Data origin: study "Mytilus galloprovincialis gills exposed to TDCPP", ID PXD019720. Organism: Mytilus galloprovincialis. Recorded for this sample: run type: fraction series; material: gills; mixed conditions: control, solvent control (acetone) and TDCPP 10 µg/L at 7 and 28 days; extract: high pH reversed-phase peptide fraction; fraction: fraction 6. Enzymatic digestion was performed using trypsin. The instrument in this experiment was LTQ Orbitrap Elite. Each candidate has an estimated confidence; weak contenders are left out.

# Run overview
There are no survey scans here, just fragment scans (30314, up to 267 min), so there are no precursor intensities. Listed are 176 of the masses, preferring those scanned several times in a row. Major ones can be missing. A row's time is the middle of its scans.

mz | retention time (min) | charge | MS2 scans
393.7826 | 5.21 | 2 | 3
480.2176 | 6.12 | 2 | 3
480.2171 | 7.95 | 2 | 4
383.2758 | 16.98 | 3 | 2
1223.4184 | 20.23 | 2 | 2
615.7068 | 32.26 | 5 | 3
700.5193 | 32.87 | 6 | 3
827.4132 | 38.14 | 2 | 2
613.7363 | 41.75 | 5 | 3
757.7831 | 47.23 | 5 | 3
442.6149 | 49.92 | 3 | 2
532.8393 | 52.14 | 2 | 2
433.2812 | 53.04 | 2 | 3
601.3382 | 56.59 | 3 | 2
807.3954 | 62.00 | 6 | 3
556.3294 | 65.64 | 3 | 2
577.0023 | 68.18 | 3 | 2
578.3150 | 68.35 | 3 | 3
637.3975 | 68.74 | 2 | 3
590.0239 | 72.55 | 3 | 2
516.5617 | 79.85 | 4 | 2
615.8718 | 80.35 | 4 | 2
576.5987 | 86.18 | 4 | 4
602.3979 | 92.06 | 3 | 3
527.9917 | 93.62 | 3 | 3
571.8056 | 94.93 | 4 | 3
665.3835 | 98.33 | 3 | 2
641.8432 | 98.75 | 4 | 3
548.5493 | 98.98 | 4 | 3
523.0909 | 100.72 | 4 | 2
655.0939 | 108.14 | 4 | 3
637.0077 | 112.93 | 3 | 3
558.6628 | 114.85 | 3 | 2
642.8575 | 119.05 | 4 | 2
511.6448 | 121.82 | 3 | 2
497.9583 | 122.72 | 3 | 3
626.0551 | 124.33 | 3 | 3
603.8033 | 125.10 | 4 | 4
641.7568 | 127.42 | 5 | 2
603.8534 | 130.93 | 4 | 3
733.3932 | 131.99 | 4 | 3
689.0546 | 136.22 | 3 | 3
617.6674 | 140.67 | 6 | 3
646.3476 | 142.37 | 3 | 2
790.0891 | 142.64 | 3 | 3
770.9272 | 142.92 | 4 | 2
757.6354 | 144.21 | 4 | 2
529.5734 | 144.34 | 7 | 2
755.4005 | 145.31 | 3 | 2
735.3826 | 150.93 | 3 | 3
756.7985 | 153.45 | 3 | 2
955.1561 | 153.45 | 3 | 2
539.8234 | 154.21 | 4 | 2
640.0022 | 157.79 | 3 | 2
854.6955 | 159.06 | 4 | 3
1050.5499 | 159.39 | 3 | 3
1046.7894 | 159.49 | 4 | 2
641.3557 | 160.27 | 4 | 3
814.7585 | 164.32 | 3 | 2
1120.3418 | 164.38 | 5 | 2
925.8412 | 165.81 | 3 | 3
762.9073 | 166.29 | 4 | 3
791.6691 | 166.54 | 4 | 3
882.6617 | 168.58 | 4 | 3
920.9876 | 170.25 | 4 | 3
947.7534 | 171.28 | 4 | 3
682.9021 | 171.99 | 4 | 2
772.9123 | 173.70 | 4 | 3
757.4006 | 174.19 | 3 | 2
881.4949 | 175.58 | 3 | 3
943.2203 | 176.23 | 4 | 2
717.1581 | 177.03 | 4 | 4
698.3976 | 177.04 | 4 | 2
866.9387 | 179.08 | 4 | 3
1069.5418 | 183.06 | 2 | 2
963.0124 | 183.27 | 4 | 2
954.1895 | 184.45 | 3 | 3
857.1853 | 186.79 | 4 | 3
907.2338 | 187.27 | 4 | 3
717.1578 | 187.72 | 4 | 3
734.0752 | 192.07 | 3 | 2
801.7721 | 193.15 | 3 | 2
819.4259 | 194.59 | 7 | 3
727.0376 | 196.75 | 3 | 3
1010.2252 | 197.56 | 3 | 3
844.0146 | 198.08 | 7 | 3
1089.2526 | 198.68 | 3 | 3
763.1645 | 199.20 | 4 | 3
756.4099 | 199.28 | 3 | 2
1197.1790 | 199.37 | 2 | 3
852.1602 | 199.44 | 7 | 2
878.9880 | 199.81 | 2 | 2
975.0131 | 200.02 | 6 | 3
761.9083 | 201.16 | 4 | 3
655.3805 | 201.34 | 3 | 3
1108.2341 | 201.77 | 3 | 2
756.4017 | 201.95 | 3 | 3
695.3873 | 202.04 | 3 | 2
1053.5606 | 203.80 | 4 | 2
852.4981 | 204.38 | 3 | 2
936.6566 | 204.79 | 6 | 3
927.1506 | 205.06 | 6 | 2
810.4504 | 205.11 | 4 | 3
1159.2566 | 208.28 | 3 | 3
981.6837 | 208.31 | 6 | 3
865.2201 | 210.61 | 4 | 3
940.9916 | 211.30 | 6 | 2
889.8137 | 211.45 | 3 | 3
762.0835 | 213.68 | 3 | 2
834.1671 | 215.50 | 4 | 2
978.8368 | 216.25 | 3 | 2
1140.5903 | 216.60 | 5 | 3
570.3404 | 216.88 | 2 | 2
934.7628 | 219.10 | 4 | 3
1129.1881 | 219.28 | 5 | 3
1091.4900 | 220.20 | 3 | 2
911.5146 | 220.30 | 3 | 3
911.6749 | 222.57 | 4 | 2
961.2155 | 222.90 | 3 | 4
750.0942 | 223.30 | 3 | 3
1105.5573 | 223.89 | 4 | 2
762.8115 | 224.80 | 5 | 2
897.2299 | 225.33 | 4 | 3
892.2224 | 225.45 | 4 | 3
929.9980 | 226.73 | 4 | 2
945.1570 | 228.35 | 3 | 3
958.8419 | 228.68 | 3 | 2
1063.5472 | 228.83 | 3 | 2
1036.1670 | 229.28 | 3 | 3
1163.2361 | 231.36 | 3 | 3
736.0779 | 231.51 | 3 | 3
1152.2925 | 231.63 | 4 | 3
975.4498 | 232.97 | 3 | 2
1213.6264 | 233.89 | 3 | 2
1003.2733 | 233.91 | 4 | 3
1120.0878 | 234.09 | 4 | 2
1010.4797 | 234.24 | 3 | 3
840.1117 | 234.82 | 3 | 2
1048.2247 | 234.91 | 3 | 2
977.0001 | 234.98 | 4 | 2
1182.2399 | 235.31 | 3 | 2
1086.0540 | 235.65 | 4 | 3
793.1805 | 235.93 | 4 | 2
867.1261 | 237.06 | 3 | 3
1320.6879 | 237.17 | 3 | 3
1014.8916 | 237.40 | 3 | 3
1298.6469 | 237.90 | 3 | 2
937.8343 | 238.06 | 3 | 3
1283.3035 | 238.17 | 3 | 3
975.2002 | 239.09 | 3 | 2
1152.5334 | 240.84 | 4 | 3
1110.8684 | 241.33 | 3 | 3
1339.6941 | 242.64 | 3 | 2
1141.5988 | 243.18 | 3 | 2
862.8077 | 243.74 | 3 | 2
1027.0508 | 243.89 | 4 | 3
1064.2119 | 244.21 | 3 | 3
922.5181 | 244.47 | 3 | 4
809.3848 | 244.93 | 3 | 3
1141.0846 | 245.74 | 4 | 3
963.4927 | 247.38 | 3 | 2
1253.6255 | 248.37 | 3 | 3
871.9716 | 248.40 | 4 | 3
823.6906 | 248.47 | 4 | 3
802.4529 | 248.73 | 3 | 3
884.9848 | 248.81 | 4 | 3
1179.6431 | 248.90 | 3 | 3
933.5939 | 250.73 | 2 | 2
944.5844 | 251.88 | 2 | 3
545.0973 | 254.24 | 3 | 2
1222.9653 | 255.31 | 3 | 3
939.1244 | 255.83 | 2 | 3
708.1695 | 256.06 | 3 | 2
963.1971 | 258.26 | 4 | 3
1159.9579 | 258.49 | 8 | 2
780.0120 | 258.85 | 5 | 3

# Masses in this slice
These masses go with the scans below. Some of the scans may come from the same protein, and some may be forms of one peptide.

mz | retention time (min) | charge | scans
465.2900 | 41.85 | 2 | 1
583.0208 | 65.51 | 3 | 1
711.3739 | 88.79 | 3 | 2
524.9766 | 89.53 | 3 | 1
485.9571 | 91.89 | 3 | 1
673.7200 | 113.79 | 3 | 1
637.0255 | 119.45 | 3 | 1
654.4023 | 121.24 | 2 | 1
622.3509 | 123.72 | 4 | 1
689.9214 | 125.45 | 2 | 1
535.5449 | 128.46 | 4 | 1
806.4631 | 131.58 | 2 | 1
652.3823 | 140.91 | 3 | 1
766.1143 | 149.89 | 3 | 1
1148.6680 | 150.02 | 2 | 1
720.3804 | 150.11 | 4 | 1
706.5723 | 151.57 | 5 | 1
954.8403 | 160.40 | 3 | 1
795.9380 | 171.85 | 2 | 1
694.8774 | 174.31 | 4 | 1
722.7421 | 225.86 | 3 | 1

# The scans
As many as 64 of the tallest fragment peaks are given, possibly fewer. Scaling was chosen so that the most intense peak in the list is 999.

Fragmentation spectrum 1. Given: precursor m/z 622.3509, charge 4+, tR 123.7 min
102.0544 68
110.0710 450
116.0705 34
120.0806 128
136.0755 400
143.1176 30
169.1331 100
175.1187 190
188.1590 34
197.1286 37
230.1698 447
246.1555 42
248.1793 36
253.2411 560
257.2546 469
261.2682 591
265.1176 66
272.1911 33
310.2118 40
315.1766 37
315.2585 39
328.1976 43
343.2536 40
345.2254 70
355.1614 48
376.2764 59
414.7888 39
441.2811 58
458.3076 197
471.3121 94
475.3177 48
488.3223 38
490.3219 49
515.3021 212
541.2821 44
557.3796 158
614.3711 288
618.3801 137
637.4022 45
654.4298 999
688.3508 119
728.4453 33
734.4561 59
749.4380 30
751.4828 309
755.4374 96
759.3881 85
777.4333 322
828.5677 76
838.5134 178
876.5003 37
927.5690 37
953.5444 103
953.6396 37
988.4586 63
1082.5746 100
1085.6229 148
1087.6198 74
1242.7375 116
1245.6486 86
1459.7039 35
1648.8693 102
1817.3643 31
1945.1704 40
Peptide candidates:
* [TMT6plex]-IK[TMT6plex]QFHEYEDSPPVLGLR (98%)
Protein: dipeptidase E (MGAL_10B039116, A0A8B6CBT9)
Matched peaks:
654.43 y6
110.07 immonium H
230.17 tag ion
136.08 immonium Y
751.48 y7
458.31 y4
175.12 y1
838.51 y8
557.38 y5
120.08 immonium F
953.54 y9
1648.87 b9
169.13 int(PV-CO)
1082.57 y10
1245.65 y11
828.57 b3
345.23 y3
102.05 immonium E
734.46 y7-NH3
441.28 y4-NH3
637.40 y6-NH3
328.20 y3-NH3
343.25 b1
310.21 int(PVL)
315.26 a1
414.79 b3^2+
488.32 b4^2+
197.13 int(PV)

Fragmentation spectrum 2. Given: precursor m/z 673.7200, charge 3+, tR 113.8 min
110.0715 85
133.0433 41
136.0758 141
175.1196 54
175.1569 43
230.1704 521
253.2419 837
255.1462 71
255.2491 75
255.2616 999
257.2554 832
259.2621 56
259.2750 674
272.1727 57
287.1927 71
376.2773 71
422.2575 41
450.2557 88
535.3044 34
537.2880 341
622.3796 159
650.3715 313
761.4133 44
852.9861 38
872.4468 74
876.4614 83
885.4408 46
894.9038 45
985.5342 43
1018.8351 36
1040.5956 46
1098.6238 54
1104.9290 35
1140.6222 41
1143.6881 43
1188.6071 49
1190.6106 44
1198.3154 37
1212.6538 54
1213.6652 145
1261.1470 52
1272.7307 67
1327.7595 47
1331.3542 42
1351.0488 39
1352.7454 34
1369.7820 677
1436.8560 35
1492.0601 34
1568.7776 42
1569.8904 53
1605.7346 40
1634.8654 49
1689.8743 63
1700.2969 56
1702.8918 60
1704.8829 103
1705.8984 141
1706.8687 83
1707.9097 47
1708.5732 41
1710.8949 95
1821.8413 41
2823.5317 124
Peptide candidates:
* [TMT6plex]-GYSIPEC[Carbamidomethyl]QK[TMT6plex]ILPR (99%)
Protein: Citrate synthase (MGAL_10B048303, A0A8B6C153)
Matched peaks:
1369.78 y9
230.17 tag ion
537.29 b3
650.37 b4
622.38 a4
136.08 immonium Y
450.26 b2
876.46 b6
872.45 int(PEC[Carbamidomethyl]QK[TMT6plex])
287.19 b1
255.15 y2-NH3
1272.73 y8
272.17 y2
175.12 y1
1569.89 y11
761.41 b9^2+
985.53 int(PEC[Carbamidomethyl]QK[TMT6plex]I)
1143.69 y7
422.26 a2
133.04 immonium C(cam)
1352.75 y9-NH3

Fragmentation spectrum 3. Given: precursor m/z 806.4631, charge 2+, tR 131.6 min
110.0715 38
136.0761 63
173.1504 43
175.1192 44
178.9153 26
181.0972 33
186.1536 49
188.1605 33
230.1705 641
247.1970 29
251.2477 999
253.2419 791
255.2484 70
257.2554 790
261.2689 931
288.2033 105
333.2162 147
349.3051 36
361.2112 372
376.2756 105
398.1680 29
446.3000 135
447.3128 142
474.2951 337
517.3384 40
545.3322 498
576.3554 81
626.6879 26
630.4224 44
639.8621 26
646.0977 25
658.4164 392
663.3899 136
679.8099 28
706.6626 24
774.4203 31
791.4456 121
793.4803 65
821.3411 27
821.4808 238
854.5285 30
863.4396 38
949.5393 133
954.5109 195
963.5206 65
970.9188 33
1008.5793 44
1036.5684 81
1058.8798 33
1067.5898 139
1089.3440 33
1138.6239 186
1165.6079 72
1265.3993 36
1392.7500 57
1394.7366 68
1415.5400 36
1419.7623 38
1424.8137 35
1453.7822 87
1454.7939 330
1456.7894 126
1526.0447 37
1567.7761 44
Peptide candidates:
* [TMT6plex]-MLALYQSEAK[TMT6plex] (99%)
Protein: Succinate dehydrogenase [ubiquinone] iron-sulfur subunit, mitochondrial (MGAL_10B013957, A0A8B6BH70)
Matched peaks:
230.17 tag ion
545.33 b3
658.42 b4
361.21 b1
474.30 b2
821.48 b5
954.51 y6
1138.62 y8
333.22 a1
447.31 y2
1067.59 y7
663.39 y4
446.30 a2
949.54 b6
791.45 y5
376.28 y1
1036.57 b7
576.36 y3
1165.61 b8
793.48 a5
136.08 immonium Y
1008.58 a7
630.42 a4
517.34 a3
774.42 y5-NH3

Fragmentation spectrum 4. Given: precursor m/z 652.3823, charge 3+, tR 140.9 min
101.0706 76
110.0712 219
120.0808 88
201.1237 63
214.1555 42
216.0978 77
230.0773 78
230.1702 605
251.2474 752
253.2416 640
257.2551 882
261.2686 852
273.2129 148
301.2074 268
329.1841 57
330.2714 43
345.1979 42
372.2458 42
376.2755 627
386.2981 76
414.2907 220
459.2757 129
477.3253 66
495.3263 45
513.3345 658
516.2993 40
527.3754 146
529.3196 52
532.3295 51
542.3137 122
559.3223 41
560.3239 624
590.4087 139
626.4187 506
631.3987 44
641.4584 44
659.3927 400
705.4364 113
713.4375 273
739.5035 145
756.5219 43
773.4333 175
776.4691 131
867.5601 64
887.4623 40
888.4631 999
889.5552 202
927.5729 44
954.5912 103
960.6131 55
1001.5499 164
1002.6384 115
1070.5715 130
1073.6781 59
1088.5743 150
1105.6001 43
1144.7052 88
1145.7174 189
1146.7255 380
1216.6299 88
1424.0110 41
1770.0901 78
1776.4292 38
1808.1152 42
Peptide candidates:
* [TMT6plex]-AASTVNDLSQILHK[TMT6plex] (99%)
Protein: a variant or close relative of DED domain-containing protein (AM593_07438, A0A3L5TV44)
Matched peaks:
888.46 b7
513.33 y2
376.28 y1
560.32 b4
230.17 tag ion
626.42 y3
659.39 b5
301.21 b1
110.07 immonium H
773.43 b6
1001.55 b8
1088.57 b9
273.21 a1
739.50 y4
1070.57 b9-H2O
459.28 b3
542.31 b4-H2O
954.59 y6
1216.63 b10
230.08 int(ND)
216.10 int(SQ)
101.07 immonium Q
867.56 y5
201.12 int(TV)
329.18 int(LSQ)
532.33 a4
495.33 y2-H2O
631.40 a5
372.25 b2

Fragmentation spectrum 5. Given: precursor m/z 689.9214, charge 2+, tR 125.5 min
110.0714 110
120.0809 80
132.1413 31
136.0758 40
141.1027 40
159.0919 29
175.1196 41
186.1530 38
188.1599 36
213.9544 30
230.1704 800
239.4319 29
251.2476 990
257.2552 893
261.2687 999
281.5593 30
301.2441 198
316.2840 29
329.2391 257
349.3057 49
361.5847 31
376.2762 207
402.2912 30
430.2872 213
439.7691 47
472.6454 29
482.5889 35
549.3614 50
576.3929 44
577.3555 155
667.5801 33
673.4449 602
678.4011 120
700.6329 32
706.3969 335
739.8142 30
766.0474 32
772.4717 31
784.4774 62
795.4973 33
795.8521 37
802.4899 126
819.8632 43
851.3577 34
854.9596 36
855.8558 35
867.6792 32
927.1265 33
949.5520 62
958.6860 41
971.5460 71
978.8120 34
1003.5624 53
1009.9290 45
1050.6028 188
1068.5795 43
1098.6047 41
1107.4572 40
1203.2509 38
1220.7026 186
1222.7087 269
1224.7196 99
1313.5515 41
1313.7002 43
Peptide candidates:
* [TMT6plex]-VTFEPSLK[TMT6plex] (99%)
Protein: Large subunit ribosomal protein L24 (MGAL_10B044372, A0A8B6G5A6)
Matched peaks:
230.17 tag ion
673.44 y4
706.40 b4
329.24 b1
430.29 b2
376.28 y1
301.24 a1
1050.60 y7
577.36 b3
802.49 y5
678.40 a4
120.08 immonium F
949.55 y6
784.48 y5-H2O
1003.56 b7
549.36 a3
576.39 y3
402.29 a2

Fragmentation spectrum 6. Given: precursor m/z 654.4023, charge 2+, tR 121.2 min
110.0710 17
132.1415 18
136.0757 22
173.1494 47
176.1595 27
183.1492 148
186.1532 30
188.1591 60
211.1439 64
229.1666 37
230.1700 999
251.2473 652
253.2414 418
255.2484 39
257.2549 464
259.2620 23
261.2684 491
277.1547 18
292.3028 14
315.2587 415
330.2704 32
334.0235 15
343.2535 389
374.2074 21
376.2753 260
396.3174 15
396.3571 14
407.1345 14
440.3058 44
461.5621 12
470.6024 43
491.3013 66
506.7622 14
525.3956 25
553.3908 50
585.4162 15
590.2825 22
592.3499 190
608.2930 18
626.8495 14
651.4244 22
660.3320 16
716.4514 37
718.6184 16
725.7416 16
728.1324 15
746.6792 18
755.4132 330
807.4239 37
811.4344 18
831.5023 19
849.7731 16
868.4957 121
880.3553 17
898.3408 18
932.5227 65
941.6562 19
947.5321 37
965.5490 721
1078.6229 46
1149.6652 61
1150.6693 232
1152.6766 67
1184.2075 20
Peptide candidates:
* [TMT6plex]-LPIYTDK[TMT6plex] (98%)
Protein: Myosin heavy chain (MGAL_10B091605, A0A8B6F4D6)
Matched peaks:
230.17 tag ion
965.55 y6
315.26 a1
343.25 b1
755.41 y4
376.28 y1
592.35 y3
868.50 y5
491.30 y2
932.52 b6
553.39 b3
440.31 b2
947.53 y6-H2O
716.45 b4
525.40 a3
136.08 immonium Y
590.28 int(PIYTD)
374.21 int(PIY)

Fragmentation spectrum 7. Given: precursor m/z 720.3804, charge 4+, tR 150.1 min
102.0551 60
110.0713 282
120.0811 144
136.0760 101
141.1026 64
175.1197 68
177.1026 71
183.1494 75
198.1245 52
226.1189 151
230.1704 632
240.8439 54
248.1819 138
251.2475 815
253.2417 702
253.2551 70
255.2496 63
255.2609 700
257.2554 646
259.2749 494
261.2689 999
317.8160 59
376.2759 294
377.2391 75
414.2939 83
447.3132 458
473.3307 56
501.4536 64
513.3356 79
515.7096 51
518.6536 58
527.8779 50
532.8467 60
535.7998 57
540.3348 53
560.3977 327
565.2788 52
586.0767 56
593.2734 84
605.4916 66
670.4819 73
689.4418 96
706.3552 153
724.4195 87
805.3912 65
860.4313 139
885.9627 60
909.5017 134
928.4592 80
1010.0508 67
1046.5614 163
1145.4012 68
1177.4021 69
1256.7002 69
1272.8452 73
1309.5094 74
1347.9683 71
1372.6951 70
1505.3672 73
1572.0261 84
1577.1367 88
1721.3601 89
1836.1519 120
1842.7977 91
Peptide candidates:
* [TMT6plex]-AIFYAGGHGPM[Oxidation]FDLPQNQEIAK[TMT6plex] (90%)
Protein: DJ-1/PfpI domain-containing protein (MGAL_10B009790, A0A8B6DHR2)
Matched peaks:
230.17 tag ion
447.31 y2
560.40 y3
376.28 y1
110.07 immonium H
1046.56 b8
120.08 immonium F
909.50 b7
136.08 immonium Y
689.44 y4
724.42 b4
414.29 b2
805.39 b13^2+
102.06 immonium E

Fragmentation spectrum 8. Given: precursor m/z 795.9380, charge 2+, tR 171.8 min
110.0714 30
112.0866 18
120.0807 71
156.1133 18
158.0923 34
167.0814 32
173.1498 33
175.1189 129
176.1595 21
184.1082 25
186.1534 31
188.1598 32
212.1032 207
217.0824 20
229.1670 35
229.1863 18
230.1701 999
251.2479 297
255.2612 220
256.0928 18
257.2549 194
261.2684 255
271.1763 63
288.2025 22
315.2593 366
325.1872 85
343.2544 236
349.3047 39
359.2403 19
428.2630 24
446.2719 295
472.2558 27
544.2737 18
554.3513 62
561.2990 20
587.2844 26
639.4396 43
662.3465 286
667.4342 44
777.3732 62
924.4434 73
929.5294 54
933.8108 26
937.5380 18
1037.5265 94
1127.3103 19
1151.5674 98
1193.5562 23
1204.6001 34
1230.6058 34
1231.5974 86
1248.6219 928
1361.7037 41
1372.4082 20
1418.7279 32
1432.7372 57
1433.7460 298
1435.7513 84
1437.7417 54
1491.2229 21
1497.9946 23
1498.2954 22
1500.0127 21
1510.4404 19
Peptide candidates:
* [TMT6plex]-IPNIFDTDSALR (99%)
Protein: Uncharacterized protein (MGAL_10B081893, A0A8B6C383)
Matched peaks:
230.17 tag ion
1248.62 y11
315.26 a1
446.27 y4
662.35 y6
343.25 b1
212.10 int(PN)
175.12 y1
1151.57 y10
1037.53 y9
1231.60 y11-NH3
325.19 int(PNI)
924.44 y8
120.08 immonium F
271.18 y2-NH3
554.35 b3
777.37 y7
929.53 b6
667.43 b4
639.44 a4
158.09 y1-NH3
1230.61 y11-H2O
472.26 int(PNIF)
587.28 int(PNIFD)
184.11 int(PN-CO)
428.26 y4-H2O
288.20 y2
217.08 int(DT)
561.30 y5
359.24 y3
112.09 immonium R-NH3
544.27 y5-NH3

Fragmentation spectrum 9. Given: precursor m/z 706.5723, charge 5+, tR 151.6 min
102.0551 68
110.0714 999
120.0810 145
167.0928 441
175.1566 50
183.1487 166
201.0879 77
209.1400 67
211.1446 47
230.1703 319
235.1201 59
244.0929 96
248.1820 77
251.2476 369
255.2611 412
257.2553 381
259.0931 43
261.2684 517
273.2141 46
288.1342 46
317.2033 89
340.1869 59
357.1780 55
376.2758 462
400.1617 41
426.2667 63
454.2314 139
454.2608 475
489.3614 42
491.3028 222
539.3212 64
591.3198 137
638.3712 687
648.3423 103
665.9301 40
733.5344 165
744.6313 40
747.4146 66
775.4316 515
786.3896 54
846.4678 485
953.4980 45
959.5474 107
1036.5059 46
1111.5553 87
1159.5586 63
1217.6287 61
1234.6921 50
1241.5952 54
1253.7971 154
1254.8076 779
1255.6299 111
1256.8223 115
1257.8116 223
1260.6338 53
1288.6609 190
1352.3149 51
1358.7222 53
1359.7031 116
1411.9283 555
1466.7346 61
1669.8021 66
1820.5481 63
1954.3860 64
Peptide candidates: unknown

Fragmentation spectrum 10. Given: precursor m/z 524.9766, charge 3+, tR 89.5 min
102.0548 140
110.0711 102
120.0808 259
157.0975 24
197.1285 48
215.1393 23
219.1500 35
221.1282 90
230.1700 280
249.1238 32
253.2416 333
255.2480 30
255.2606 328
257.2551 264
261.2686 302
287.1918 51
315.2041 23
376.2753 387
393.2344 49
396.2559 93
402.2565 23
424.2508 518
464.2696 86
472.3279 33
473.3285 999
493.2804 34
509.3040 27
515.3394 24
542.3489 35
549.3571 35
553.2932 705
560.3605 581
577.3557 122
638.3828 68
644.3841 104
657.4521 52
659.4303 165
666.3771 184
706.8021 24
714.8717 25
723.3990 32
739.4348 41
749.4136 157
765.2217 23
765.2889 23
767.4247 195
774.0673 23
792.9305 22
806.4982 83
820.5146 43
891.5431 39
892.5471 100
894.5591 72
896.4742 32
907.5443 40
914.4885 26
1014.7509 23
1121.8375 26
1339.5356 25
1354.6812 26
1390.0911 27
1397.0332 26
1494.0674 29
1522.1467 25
Peptide candidates:
* [TMT6plex]-GHEITFVSPK[TMT6plex] (99%)
Protein: DJ-1/PfpI domain-containing protein (MGAL_10B009790, A0A8B6DHR2)
Matched peaks:
473.33 y2
553.29 b3
560.36 y3
424.25 b2
376.28 y1
230.17 tag ion
120.08 immonium F
767.42 b5
666.38 b4
659.43 y4
749.41 b5-H2O
102.05 immonium E
110.07 immonium H
396.26 a2
221.13 int(TF-CO)
806.50 y5
638.38 a4
287.19 b1
197.13 int(IT-H2O)
739.43 a5
907.54 y6
542.35 y3-H2O
896.47 b6-H2O
249.12 int(TF)
914.49 b6
215.14 int(IT)

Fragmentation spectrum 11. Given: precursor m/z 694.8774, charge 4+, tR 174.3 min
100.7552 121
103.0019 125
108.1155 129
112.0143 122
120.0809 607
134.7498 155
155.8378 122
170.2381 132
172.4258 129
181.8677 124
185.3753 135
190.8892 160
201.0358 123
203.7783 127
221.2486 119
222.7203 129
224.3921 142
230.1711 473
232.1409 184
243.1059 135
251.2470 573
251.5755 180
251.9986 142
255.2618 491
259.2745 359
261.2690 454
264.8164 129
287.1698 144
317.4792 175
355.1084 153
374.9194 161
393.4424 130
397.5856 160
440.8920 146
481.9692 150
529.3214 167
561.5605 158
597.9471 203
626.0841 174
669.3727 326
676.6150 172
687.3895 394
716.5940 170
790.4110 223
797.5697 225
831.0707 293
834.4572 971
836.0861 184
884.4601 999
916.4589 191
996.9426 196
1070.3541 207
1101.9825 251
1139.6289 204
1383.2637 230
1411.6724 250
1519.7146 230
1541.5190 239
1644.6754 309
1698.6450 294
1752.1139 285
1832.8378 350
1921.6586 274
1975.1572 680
Peptide candidates:
* [TMT6plex]-ELGGTFVAVDMWK[TMT6plex]PNVQVDGR (90%)
Protein: DJ-1/PfpI domain-containing protein (MGAL_10B009790, A0A8B6DHR2)
Matched peaks:
884.46 y8
834.46 b6
120.08 immonium F
230.17 tag ion
687.39 b5
669.37 b5-H2O
790.41 int(DMWK[TMT6plex])
232.14 y2
529.32 b3

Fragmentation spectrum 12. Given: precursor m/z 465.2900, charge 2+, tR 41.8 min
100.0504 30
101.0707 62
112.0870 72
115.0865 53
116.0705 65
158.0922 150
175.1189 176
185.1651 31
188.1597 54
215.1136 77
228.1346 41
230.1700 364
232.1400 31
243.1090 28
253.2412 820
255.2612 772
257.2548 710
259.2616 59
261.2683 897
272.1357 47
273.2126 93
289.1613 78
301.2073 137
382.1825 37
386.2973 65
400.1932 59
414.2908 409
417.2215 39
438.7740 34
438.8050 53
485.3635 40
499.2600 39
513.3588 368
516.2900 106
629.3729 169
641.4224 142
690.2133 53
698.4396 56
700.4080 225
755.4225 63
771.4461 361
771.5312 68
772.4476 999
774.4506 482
Peptide candidates:
* [TMT6plex]-ALVQGGR (99%)
Protein: Annexin (MGAL_10B044679, A0A8B6DAC4)
Matched peaks:
414.29 b2
513.36 b3
230.17 tag ion
175.12 y1
629.37 y6
158.09 y1-NH3
641.42 b4
301.21 b1
516.29 y5
273.21 a1
289.16 y3
215.11 y2-NH3
112.09 immonium R-NH3
386.30 a2
101.07 immonium Q
400.19 y4-NH3
698.44 b5
272.14 y3-NH3
485.36 a3
417.22 y4
499.26 y5-NH3
232.14 y2
243.11 int(QGG)

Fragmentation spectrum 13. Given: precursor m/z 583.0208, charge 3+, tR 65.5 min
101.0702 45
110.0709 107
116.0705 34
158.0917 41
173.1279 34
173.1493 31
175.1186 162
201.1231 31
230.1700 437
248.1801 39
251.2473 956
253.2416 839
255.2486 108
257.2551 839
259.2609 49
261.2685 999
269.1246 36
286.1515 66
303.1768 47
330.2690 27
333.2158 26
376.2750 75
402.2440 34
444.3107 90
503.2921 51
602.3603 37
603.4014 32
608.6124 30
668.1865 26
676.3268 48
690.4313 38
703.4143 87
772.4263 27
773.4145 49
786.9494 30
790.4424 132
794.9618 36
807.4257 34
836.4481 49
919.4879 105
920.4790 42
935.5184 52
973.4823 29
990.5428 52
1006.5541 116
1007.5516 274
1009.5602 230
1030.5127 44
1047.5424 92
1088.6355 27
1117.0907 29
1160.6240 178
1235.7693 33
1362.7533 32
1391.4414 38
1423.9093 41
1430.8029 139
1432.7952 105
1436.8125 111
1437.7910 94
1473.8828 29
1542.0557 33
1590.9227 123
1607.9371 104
Peptide candidates:
* [TMT6plex]-K[TMT6plex]LQESTVTVQR (90%)
Protein: non-specific serine/threonine protein kinase (MGAL_10B050587, A0A8B6BV93)
Matched peaks:
230.17 tag ion
1160.62 y10
175.12 y1
790.44 y7
919.49 y8
1047.54 y9
703.41 y6
286.15 y2-NH3
503.29 y4
773.41 y7-NH3
303.18 y2
101.07 immonium Q
1030.51 y9-NH3
158.09 y1-NH3
602.36 y5
402.24 y3
772.43 y7-H2O

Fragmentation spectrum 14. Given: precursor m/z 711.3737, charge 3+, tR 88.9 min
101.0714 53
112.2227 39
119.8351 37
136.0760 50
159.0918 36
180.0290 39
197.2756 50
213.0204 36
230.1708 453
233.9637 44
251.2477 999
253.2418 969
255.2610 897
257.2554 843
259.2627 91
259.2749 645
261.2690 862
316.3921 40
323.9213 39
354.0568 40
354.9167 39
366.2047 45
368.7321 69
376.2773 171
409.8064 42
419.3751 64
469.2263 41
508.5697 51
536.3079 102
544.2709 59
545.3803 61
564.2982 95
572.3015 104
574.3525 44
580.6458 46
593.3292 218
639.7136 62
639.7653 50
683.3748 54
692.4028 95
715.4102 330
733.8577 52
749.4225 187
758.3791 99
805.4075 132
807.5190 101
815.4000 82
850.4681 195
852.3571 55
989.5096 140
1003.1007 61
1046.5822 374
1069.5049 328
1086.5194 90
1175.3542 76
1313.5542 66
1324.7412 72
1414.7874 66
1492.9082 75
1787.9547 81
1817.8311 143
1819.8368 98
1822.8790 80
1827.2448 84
Peptide candidates:
* [TMT6plex]-GGNNWGRDPVTGVGC[Carbamidomethyl]K[TMT6plex] (99%)
Protein: Chitin-binding type-4 domain-containing protein (MGAL_10B079766, A0A8B6HPZ3)
Matched peaks:
230.17 tag ion
1046.58 y8
1069.50 b8-NH3
593.33 y3
850.47 y6
749.42 y5
376.28 y1
572.30 b4
536.31 y2
758.38 b5
692.40 y4
1086.52 b8
815.40 b6
159.09 immonium W

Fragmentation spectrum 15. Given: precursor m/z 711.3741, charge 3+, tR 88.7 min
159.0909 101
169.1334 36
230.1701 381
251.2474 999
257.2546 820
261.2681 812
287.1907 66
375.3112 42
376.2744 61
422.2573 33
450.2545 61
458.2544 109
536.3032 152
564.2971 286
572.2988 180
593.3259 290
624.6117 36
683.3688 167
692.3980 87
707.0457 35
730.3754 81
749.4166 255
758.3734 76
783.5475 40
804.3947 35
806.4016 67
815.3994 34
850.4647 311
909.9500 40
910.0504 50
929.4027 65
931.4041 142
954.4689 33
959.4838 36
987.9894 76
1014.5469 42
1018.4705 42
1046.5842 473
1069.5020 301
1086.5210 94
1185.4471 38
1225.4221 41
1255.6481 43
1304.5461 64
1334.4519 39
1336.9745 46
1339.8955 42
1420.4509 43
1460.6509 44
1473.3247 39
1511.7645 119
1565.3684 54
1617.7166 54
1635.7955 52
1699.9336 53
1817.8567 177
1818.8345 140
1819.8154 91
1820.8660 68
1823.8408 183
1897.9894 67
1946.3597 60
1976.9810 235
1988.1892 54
Same precursor as scan 14 and at about the same time. Shared peaks include that scan's b8, y1, y2, y3, y4, y5, y6 and y8.
Peptide candidates:
* [TMT6plex]-GGNNWGRDPVTGVGC[Carbamidomethyl]K[TMT6plex] (99%)
Protein: Chitin-binding type-4 domain-containing protein (MGAL_10B079766, A0A8B6HPZ3)
Matched peaks:
1046.58 y8
230.17 tag ion
850.46 y6
1069.50 b8-NH3
593.33 y3
749.42 y5
572.30 b4
536.30 y2
458.25 b3
159.09 immonium W
1086.52 b8
692.40 y4
758.37 b5
287.19 b1
376.27 y1
815.40 b6
954.47 b7-NH3

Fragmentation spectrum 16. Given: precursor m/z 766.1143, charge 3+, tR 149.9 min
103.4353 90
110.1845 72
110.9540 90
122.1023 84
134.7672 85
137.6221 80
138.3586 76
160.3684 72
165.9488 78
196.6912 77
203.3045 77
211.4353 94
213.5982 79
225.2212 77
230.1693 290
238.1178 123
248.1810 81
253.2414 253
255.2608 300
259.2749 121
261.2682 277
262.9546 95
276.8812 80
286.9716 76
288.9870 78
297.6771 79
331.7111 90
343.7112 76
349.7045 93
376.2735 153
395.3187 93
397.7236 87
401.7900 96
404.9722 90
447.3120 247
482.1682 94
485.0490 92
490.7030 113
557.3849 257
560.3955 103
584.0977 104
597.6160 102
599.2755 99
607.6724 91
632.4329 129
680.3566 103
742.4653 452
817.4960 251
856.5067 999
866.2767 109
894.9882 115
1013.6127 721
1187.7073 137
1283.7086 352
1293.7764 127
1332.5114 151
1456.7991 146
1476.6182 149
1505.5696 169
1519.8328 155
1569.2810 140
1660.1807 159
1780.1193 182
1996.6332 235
Peptide candidates:
* [TMT6plex]-LITGQNPASATPVGEALAK[TMT6plex] (90%)
Protein: DJ-1/PfpI domain-containing protein (MGAL_10B009790, A0A8B6DHR2)
Matched peaks:
856.51 b6
1013.61 y8
742.47 b5
1283.71 b11
230.17 tag ion
557.38 b3
817.50 y6
447.31 y2
1519.83 b14-NH3
376.27 y1
560.40 y3

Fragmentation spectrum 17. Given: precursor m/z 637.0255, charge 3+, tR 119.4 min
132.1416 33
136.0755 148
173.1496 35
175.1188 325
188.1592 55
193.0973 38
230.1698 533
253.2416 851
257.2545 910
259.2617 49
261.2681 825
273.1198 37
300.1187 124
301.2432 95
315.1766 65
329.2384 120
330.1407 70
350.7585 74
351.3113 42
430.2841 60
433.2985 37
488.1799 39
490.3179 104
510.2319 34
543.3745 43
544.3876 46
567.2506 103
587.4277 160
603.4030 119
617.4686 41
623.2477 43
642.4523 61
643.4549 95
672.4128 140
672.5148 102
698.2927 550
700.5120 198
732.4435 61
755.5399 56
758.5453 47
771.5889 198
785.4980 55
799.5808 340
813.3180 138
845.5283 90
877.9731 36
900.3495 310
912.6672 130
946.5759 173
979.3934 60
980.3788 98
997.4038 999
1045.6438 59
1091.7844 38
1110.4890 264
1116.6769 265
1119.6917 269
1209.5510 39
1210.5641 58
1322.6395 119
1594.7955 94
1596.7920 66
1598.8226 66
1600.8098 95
Peptide candidates:
* [TMT6plex]-K[TMT6plex]LVIPSDMGYGDR (99%)
Protein: peptidylprolyl isomerase (AM593_10491, A0A3R5TR15)
Matched peaks:
997.40 y9
698.29 y6
230.17 tag ion
799.58 b3
175.12 y1
900.35 y8
1110.49 y10
700.51 b2
771.59 a3
587.43 b1
136.08 immonium Y
813.32 y7
912.67 b4
300.12 int(PSD)
1322.64 y12
567.25 y5
672.51 a2
980.38 y9-NH3
350.76 b2^2+
330.14 y3-NH3
979.39 y9-H2O
1210.56 y11 M+1
488.18 int(PSDMG)
1209.55 y11
273.12 y2-NH3
510.23 y4
Further peaks fit a co-eluting peptide: [TMT6plex]-VTLELGGK[TMT6plex], 2+, precursor 637.91. Ions: b2 430.28, y2 433.30, y3 490.32, y4 603.40, b4 672.41, y5 732.44, b5 785.50, y6 845.53, y7 946.58

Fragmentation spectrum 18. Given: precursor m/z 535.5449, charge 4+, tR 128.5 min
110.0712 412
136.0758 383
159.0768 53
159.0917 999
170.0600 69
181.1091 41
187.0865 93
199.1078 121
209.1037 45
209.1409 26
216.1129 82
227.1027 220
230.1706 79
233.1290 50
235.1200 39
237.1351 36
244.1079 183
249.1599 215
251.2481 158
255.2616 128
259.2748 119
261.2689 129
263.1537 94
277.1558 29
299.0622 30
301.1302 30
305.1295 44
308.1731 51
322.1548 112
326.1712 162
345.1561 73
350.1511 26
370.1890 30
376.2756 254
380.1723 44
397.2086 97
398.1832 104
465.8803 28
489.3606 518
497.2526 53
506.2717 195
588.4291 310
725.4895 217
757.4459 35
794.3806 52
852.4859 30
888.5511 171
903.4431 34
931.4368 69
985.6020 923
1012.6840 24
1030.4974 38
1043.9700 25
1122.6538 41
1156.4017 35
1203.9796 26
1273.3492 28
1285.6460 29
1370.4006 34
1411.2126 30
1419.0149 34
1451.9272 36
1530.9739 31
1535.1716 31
Peptide candidates:
* TGWYLPEVAHPYHVLK[TMT6plex] (99%)
Protein: DJ-1/PfpI domain-containing protein (MGAL_10B009790, A0A8B6DHR2)
Matched peaks:
159.09 immonium W
985.60 y6
489.36 y2
110.07 immonium H
136.08 immonium Y
588.43 y3
376.28 y1
227.10 int(PE)
725.49 y4
249.16 int(YL-CO)
244.11 int(GW)
888.55 y5
326.17 int(PEV)
199.11 int(PE-CO)
322.15 int(WY-CO)
398.18 int(HPY)
397.21 int(PEVA)
216.11 int(GW-CO)
230.17 tag ion
345.16 b3
159.08 b2
497.25 int(PYHV)
308.17 int(VAH)
209.10 int(AH)
1122.65 y7
181.11 int(AH-CO)
235.12 int(HP)
237.14 int(HV)
301.13 int(YH)
277.16 int(YL)
350.15 int(WY)
209.14 int(HV-CO)

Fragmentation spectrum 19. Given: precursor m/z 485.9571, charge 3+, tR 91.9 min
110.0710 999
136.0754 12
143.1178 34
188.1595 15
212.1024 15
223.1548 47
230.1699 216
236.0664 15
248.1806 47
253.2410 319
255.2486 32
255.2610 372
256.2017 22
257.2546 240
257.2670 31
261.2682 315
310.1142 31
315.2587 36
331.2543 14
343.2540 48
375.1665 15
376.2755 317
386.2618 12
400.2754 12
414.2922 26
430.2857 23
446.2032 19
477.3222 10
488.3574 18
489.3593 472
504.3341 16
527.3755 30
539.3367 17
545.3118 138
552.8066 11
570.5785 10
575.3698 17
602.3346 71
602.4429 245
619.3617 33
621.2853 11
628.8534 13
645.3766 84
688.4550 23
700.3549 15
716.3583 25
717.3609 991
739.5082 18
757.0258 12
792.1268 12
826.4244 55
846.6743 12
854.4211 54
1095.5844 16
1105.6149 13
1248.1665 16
Peptide candidates:
* [TMT6plex]-LSN[Deamidated]GDHLIK[TMT6plex] (99%)
Protein: DJ-1/PfpI domain-containing protein (MGAL_10B009790, A0A8B6DHR2)
Matched peaks:
110.07 immonium H
717.36 b5
489.36 y2
376.28 y1
602.44 y3
230.17 tag ion
545.31 b3
602.33 b4
826.42 a6
854.42 b6
343.25 b1
315.26 a1
310.11 int(GDH)
430.29 b2
739.51 y4

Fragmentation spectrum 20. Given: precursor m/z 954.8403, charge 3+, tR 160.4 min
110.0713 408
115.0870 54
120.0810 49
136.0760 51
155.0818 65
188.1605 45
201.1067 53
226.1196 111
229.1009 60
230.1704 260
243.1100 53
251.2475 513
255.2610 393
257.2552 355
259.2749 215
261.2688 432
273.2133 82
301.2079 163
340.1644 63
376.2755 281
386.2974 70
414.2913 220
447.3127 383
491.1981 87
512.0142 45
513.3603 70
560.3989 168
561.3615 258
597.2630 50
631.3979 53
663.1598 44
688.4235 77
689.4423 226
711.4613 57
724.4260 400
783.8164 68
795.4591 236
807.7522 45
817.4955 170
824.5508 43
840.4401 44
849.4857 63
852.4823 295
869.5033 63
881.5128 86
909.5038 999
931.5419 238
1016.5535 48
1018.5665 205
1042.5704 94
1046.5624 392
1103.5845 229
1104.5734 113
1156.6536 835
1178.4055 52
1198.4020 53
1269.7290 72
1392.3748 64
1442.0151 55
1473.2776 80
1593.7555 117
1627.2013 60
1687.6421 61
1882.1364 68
Compared with scan 7, the neutral mass is about 15.99 Da lighter. Shared peaks include scan 7's b2, b4, b7, b8, y1, y2, y3 and y4.
Peptide candidates:
* [TMT6plex]-AIFYAGGHGPMFDLPQNQEIAK[TMT6plex] (99%)
Protein: DJ-1/PfpI domain-containing protein (MGAL_10B009790, A0A8B6DHR2)
Matched peaks:
909.50 b7
1156.65 y8
110.07 immonium H
724.43 b4
1046.56 b8
447.31 y2
852.48 b6
376.28 y1
230.17 tag ion
561.36 b3
931.54 y6
795.46 b5
1103.58 b9
689.44 y4
414.29 b2
1018.57 a8
817.50 y5
560.40 y3
301.21 b1
226.12 int(PQ)
1042.57 y7-NH3
491.20 int(PMFD)
881.51 a7
273.21 a1
1269.73 y9
386.30 a2
155.08 int(GP)
340.16 int(PQN)
229.10 int(PM)
201.11 int(PM-CO)
243.11 int(QN)
136.08 immonium Y
597.26 int(PQNQE)
120.08 immonium F

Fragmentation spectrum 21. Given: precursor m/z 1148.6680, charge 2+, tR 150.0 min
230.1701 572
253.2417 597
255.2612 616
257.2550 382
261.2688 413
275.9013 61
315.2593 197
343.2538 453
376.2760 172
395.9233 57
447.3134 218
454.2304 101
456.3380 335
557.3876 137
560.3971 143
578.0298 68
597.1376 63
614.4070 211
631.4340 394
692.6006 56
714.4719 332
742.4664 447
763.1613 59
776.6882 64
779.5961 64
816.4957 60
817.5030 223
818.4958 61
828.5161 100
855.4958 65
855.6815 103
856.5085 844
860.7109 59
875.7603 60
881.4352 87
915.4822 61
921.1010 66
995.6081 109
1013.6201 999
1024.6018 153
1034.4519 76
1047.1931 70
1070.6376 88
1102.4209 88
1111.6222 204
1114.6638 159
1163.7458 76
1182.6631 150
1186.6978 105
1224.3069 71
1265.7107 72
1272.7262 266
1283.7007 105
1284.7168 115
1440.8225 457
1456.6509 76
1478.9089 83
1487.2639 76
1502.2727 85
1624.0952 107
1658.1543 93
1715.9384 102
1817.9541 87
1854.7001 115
Same neutral mass as scan 16, at another charge and at about the same time. The peaks in common include that scan's b5, b6, b11, y1, y2, y3, y6 and y8.
Peptide candidates:
* [TMT6plex]-LITGQNPASATPVGEALAK[TMT6plex] (99%)
Protein: DJ-1/PfpI domain-containing protein (MGAL_10B009790, A0A8B6DHR2)
Matched peaks:
1013.62 y8
856.51 b6
230.17 tag ion
1440.82 y13
343.25 b1
742.47 b5
631.43 y4
456.34 b2
714.47 a5
1272.73 y11
817.50 y6
447.31 y2
614.41 b4
1111.62 b9
315.26 a1
376.28 y1
1114.66 y9
1024.60 b8
1182.66 b10
560.40 y3
557.39 b3
995.61 y8-H2O
1283.70 b11
454.23 int(PVGEA)
828.52 a6
1265.71 b11-H2O

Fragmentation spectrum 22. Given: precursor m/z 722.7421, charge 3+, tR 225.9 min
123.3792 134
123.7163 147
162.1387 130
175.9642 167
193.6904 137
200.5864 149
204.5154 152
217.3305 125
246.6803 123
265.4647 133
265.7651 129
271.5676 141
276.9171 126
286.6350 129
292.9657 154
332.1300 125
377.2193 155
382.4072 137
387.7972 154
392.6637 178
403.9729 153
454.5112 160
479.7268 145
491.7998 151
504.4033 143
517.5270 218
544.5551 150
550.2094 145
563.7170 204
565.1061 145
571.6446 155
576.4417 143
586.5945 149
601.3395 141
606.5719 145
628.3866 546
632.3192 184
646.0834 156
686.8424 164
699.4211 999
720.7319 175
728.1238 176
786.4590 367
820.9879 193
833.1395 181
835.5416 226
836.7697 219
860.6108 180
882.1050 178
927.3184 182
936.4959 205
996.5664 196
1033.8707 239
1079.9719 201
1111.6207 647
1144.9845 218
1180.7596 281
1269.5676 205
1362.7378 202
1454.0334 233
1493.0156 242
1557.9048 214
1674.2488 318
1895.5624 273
Peptide candidates:
* [TMT6plex]-GVLEAIQDPLDLFTHLR (65%)
* another sequence or form (35%)
Protein: DED domain-containing protein (AM593_07438, A0A3L5TV44), if the peptide is right
Matched peaks:
699.42 b5
1111.62 y9
628.39 b4
786.46 y6
1362.74 b11-H2O

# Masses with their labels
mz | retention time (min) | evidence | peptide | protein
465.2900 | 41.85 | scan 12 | [TMT6plex]-ALVQGGR | Annexin (A0A8B6DAC4)
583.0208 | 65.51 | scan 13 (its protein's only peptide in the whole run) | [TMT6plex]-K[TMT6plex]LQESTVTVQR | non-specific serine/threonine protein kinase (A0A8B6BV93) (rests on one peptide)
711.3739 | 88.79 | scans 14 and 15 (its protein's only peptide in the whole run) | [TMT6plex]-GGNNWGRDPVTGVGC[Carbamidomethyl]K[TMT6plex] | Chitin-binding type-4 domain-containing protein (A0A8B6HPZ3) (rests on one peptide)
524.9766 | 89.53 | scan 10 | [TMT6plex]-GHEITFVSPK[TMT6plex] | DJ-1/PfpI domain-containing protein (A0A8B6DHR2)
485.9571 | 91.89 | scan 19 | [TMT6plex]-LSN[Deamidated]GDHLIK[TMT6plex] | DJ-1/PfpI domain-containing protein (A0A8B6DHR2)
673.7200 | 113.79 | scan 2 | [TMT6plex]-GYSIPEC[Carbamidomethyl]QK[TMT6plex]ILPR | Citrate synthase (A0A8B6C153)
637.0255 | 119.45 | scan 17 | [TMT6plex]-K[TMT6plex]LVIPSDMGYGDR | peptidylprolyl isomerase (A0A3R5TR15)
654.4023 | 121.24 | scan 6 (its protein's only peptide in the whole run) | [TMT6plex]-LPIYTDK[TMT6plex] | Myosin heavy chain (A0A8B6F4D6) (rests on one peptide)
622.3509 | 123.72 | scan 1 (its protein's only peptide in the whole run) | [TMT6plex]-IK[TMT6plex]QFHEYEDSPPVLGLR | dipeptidase E (A0A8B6CBT9) (rests on one peptide)
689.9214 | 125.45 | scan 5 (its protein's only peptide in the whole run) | [TMT6plex]-VTFEPSLK[TMT6plex] | Large subunit ribosomal protein L24 (A0A8B6G5A6) (rests on one peptide)
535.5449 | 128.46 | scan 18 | TGWYLPEVAHPYHVLK[TMT6plex] | DJ-1/PfpI domain-containing protein (A0A8B6DHR2)
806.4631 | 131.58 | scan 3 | [TMT6plex]-MLALYQSEAK[TMT6plex] | Succinate dehydrogenase [ubiquinone] iron-sulfur subunit, mitochondrial (A0A8B6BH70)
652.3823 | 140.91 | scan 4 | [TMT6plex]-AASTVNDLSQILHK[TMT6plex] | a variant or close relative of DED domain-containing protein (A0A3L5TV44)
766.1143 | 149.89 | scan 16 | [TMT6plex]-LITGQNPASATPVGEALAK[TMT6plex] | DJ-1/PfpI domain-containing protein (A0A8B6DHR2)
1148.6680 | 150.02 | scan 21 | [TMT6plex]-LITGQNPASATPVGEALAK[TMT6plex] | DJ-1/PfpI domain-containing protein (A0A8B6DHR2)
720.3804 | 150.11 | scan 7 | [TMT6plex]-AIFYAGGHGPM[Oxidation]FDLPQNQEIAK[TMT6plex] | DJ-1/PfpI domain-containing protein (A0A8B6DHR2)
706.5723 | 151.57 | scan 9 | unlabelled | -
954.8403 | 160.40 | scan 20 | [TMT6plex]-AIFYAGGHGPMFDLPQNQEIAK[TMT6plex] | DJ-1/PfpI domain-containing protein (A0A8B6DHR2)
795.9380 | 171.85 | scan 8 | [TMT6plex]-IPNIFDTDSALR | Uncharacterized protein (A0A8B6C383)
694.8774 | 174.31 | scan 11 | [TMT6plex]-ELGGTFVAVDMWK[TMT6plex]PNVQVDGR | DJ-1/PfpI domain-containing protein (A0A8B6DHR2)
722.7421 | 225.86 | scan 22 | [TMT6plex]-GVLEAIQDPLDLFTHLR (uncertain) | DED domain-containing protein (A0A3L5TV44), if the peptide is right

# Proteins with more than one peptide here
- Scans 7, 10, 11, 16, 18, 19, 20 and 21: 6 peptides of DJ-1/PfpI domain-containing protein (MGAL_10B009790, A0A8B6DHR2). These scans cover residues 40-55, 58-67, 116-137, 164-172 and 203-242 of its 244 residues.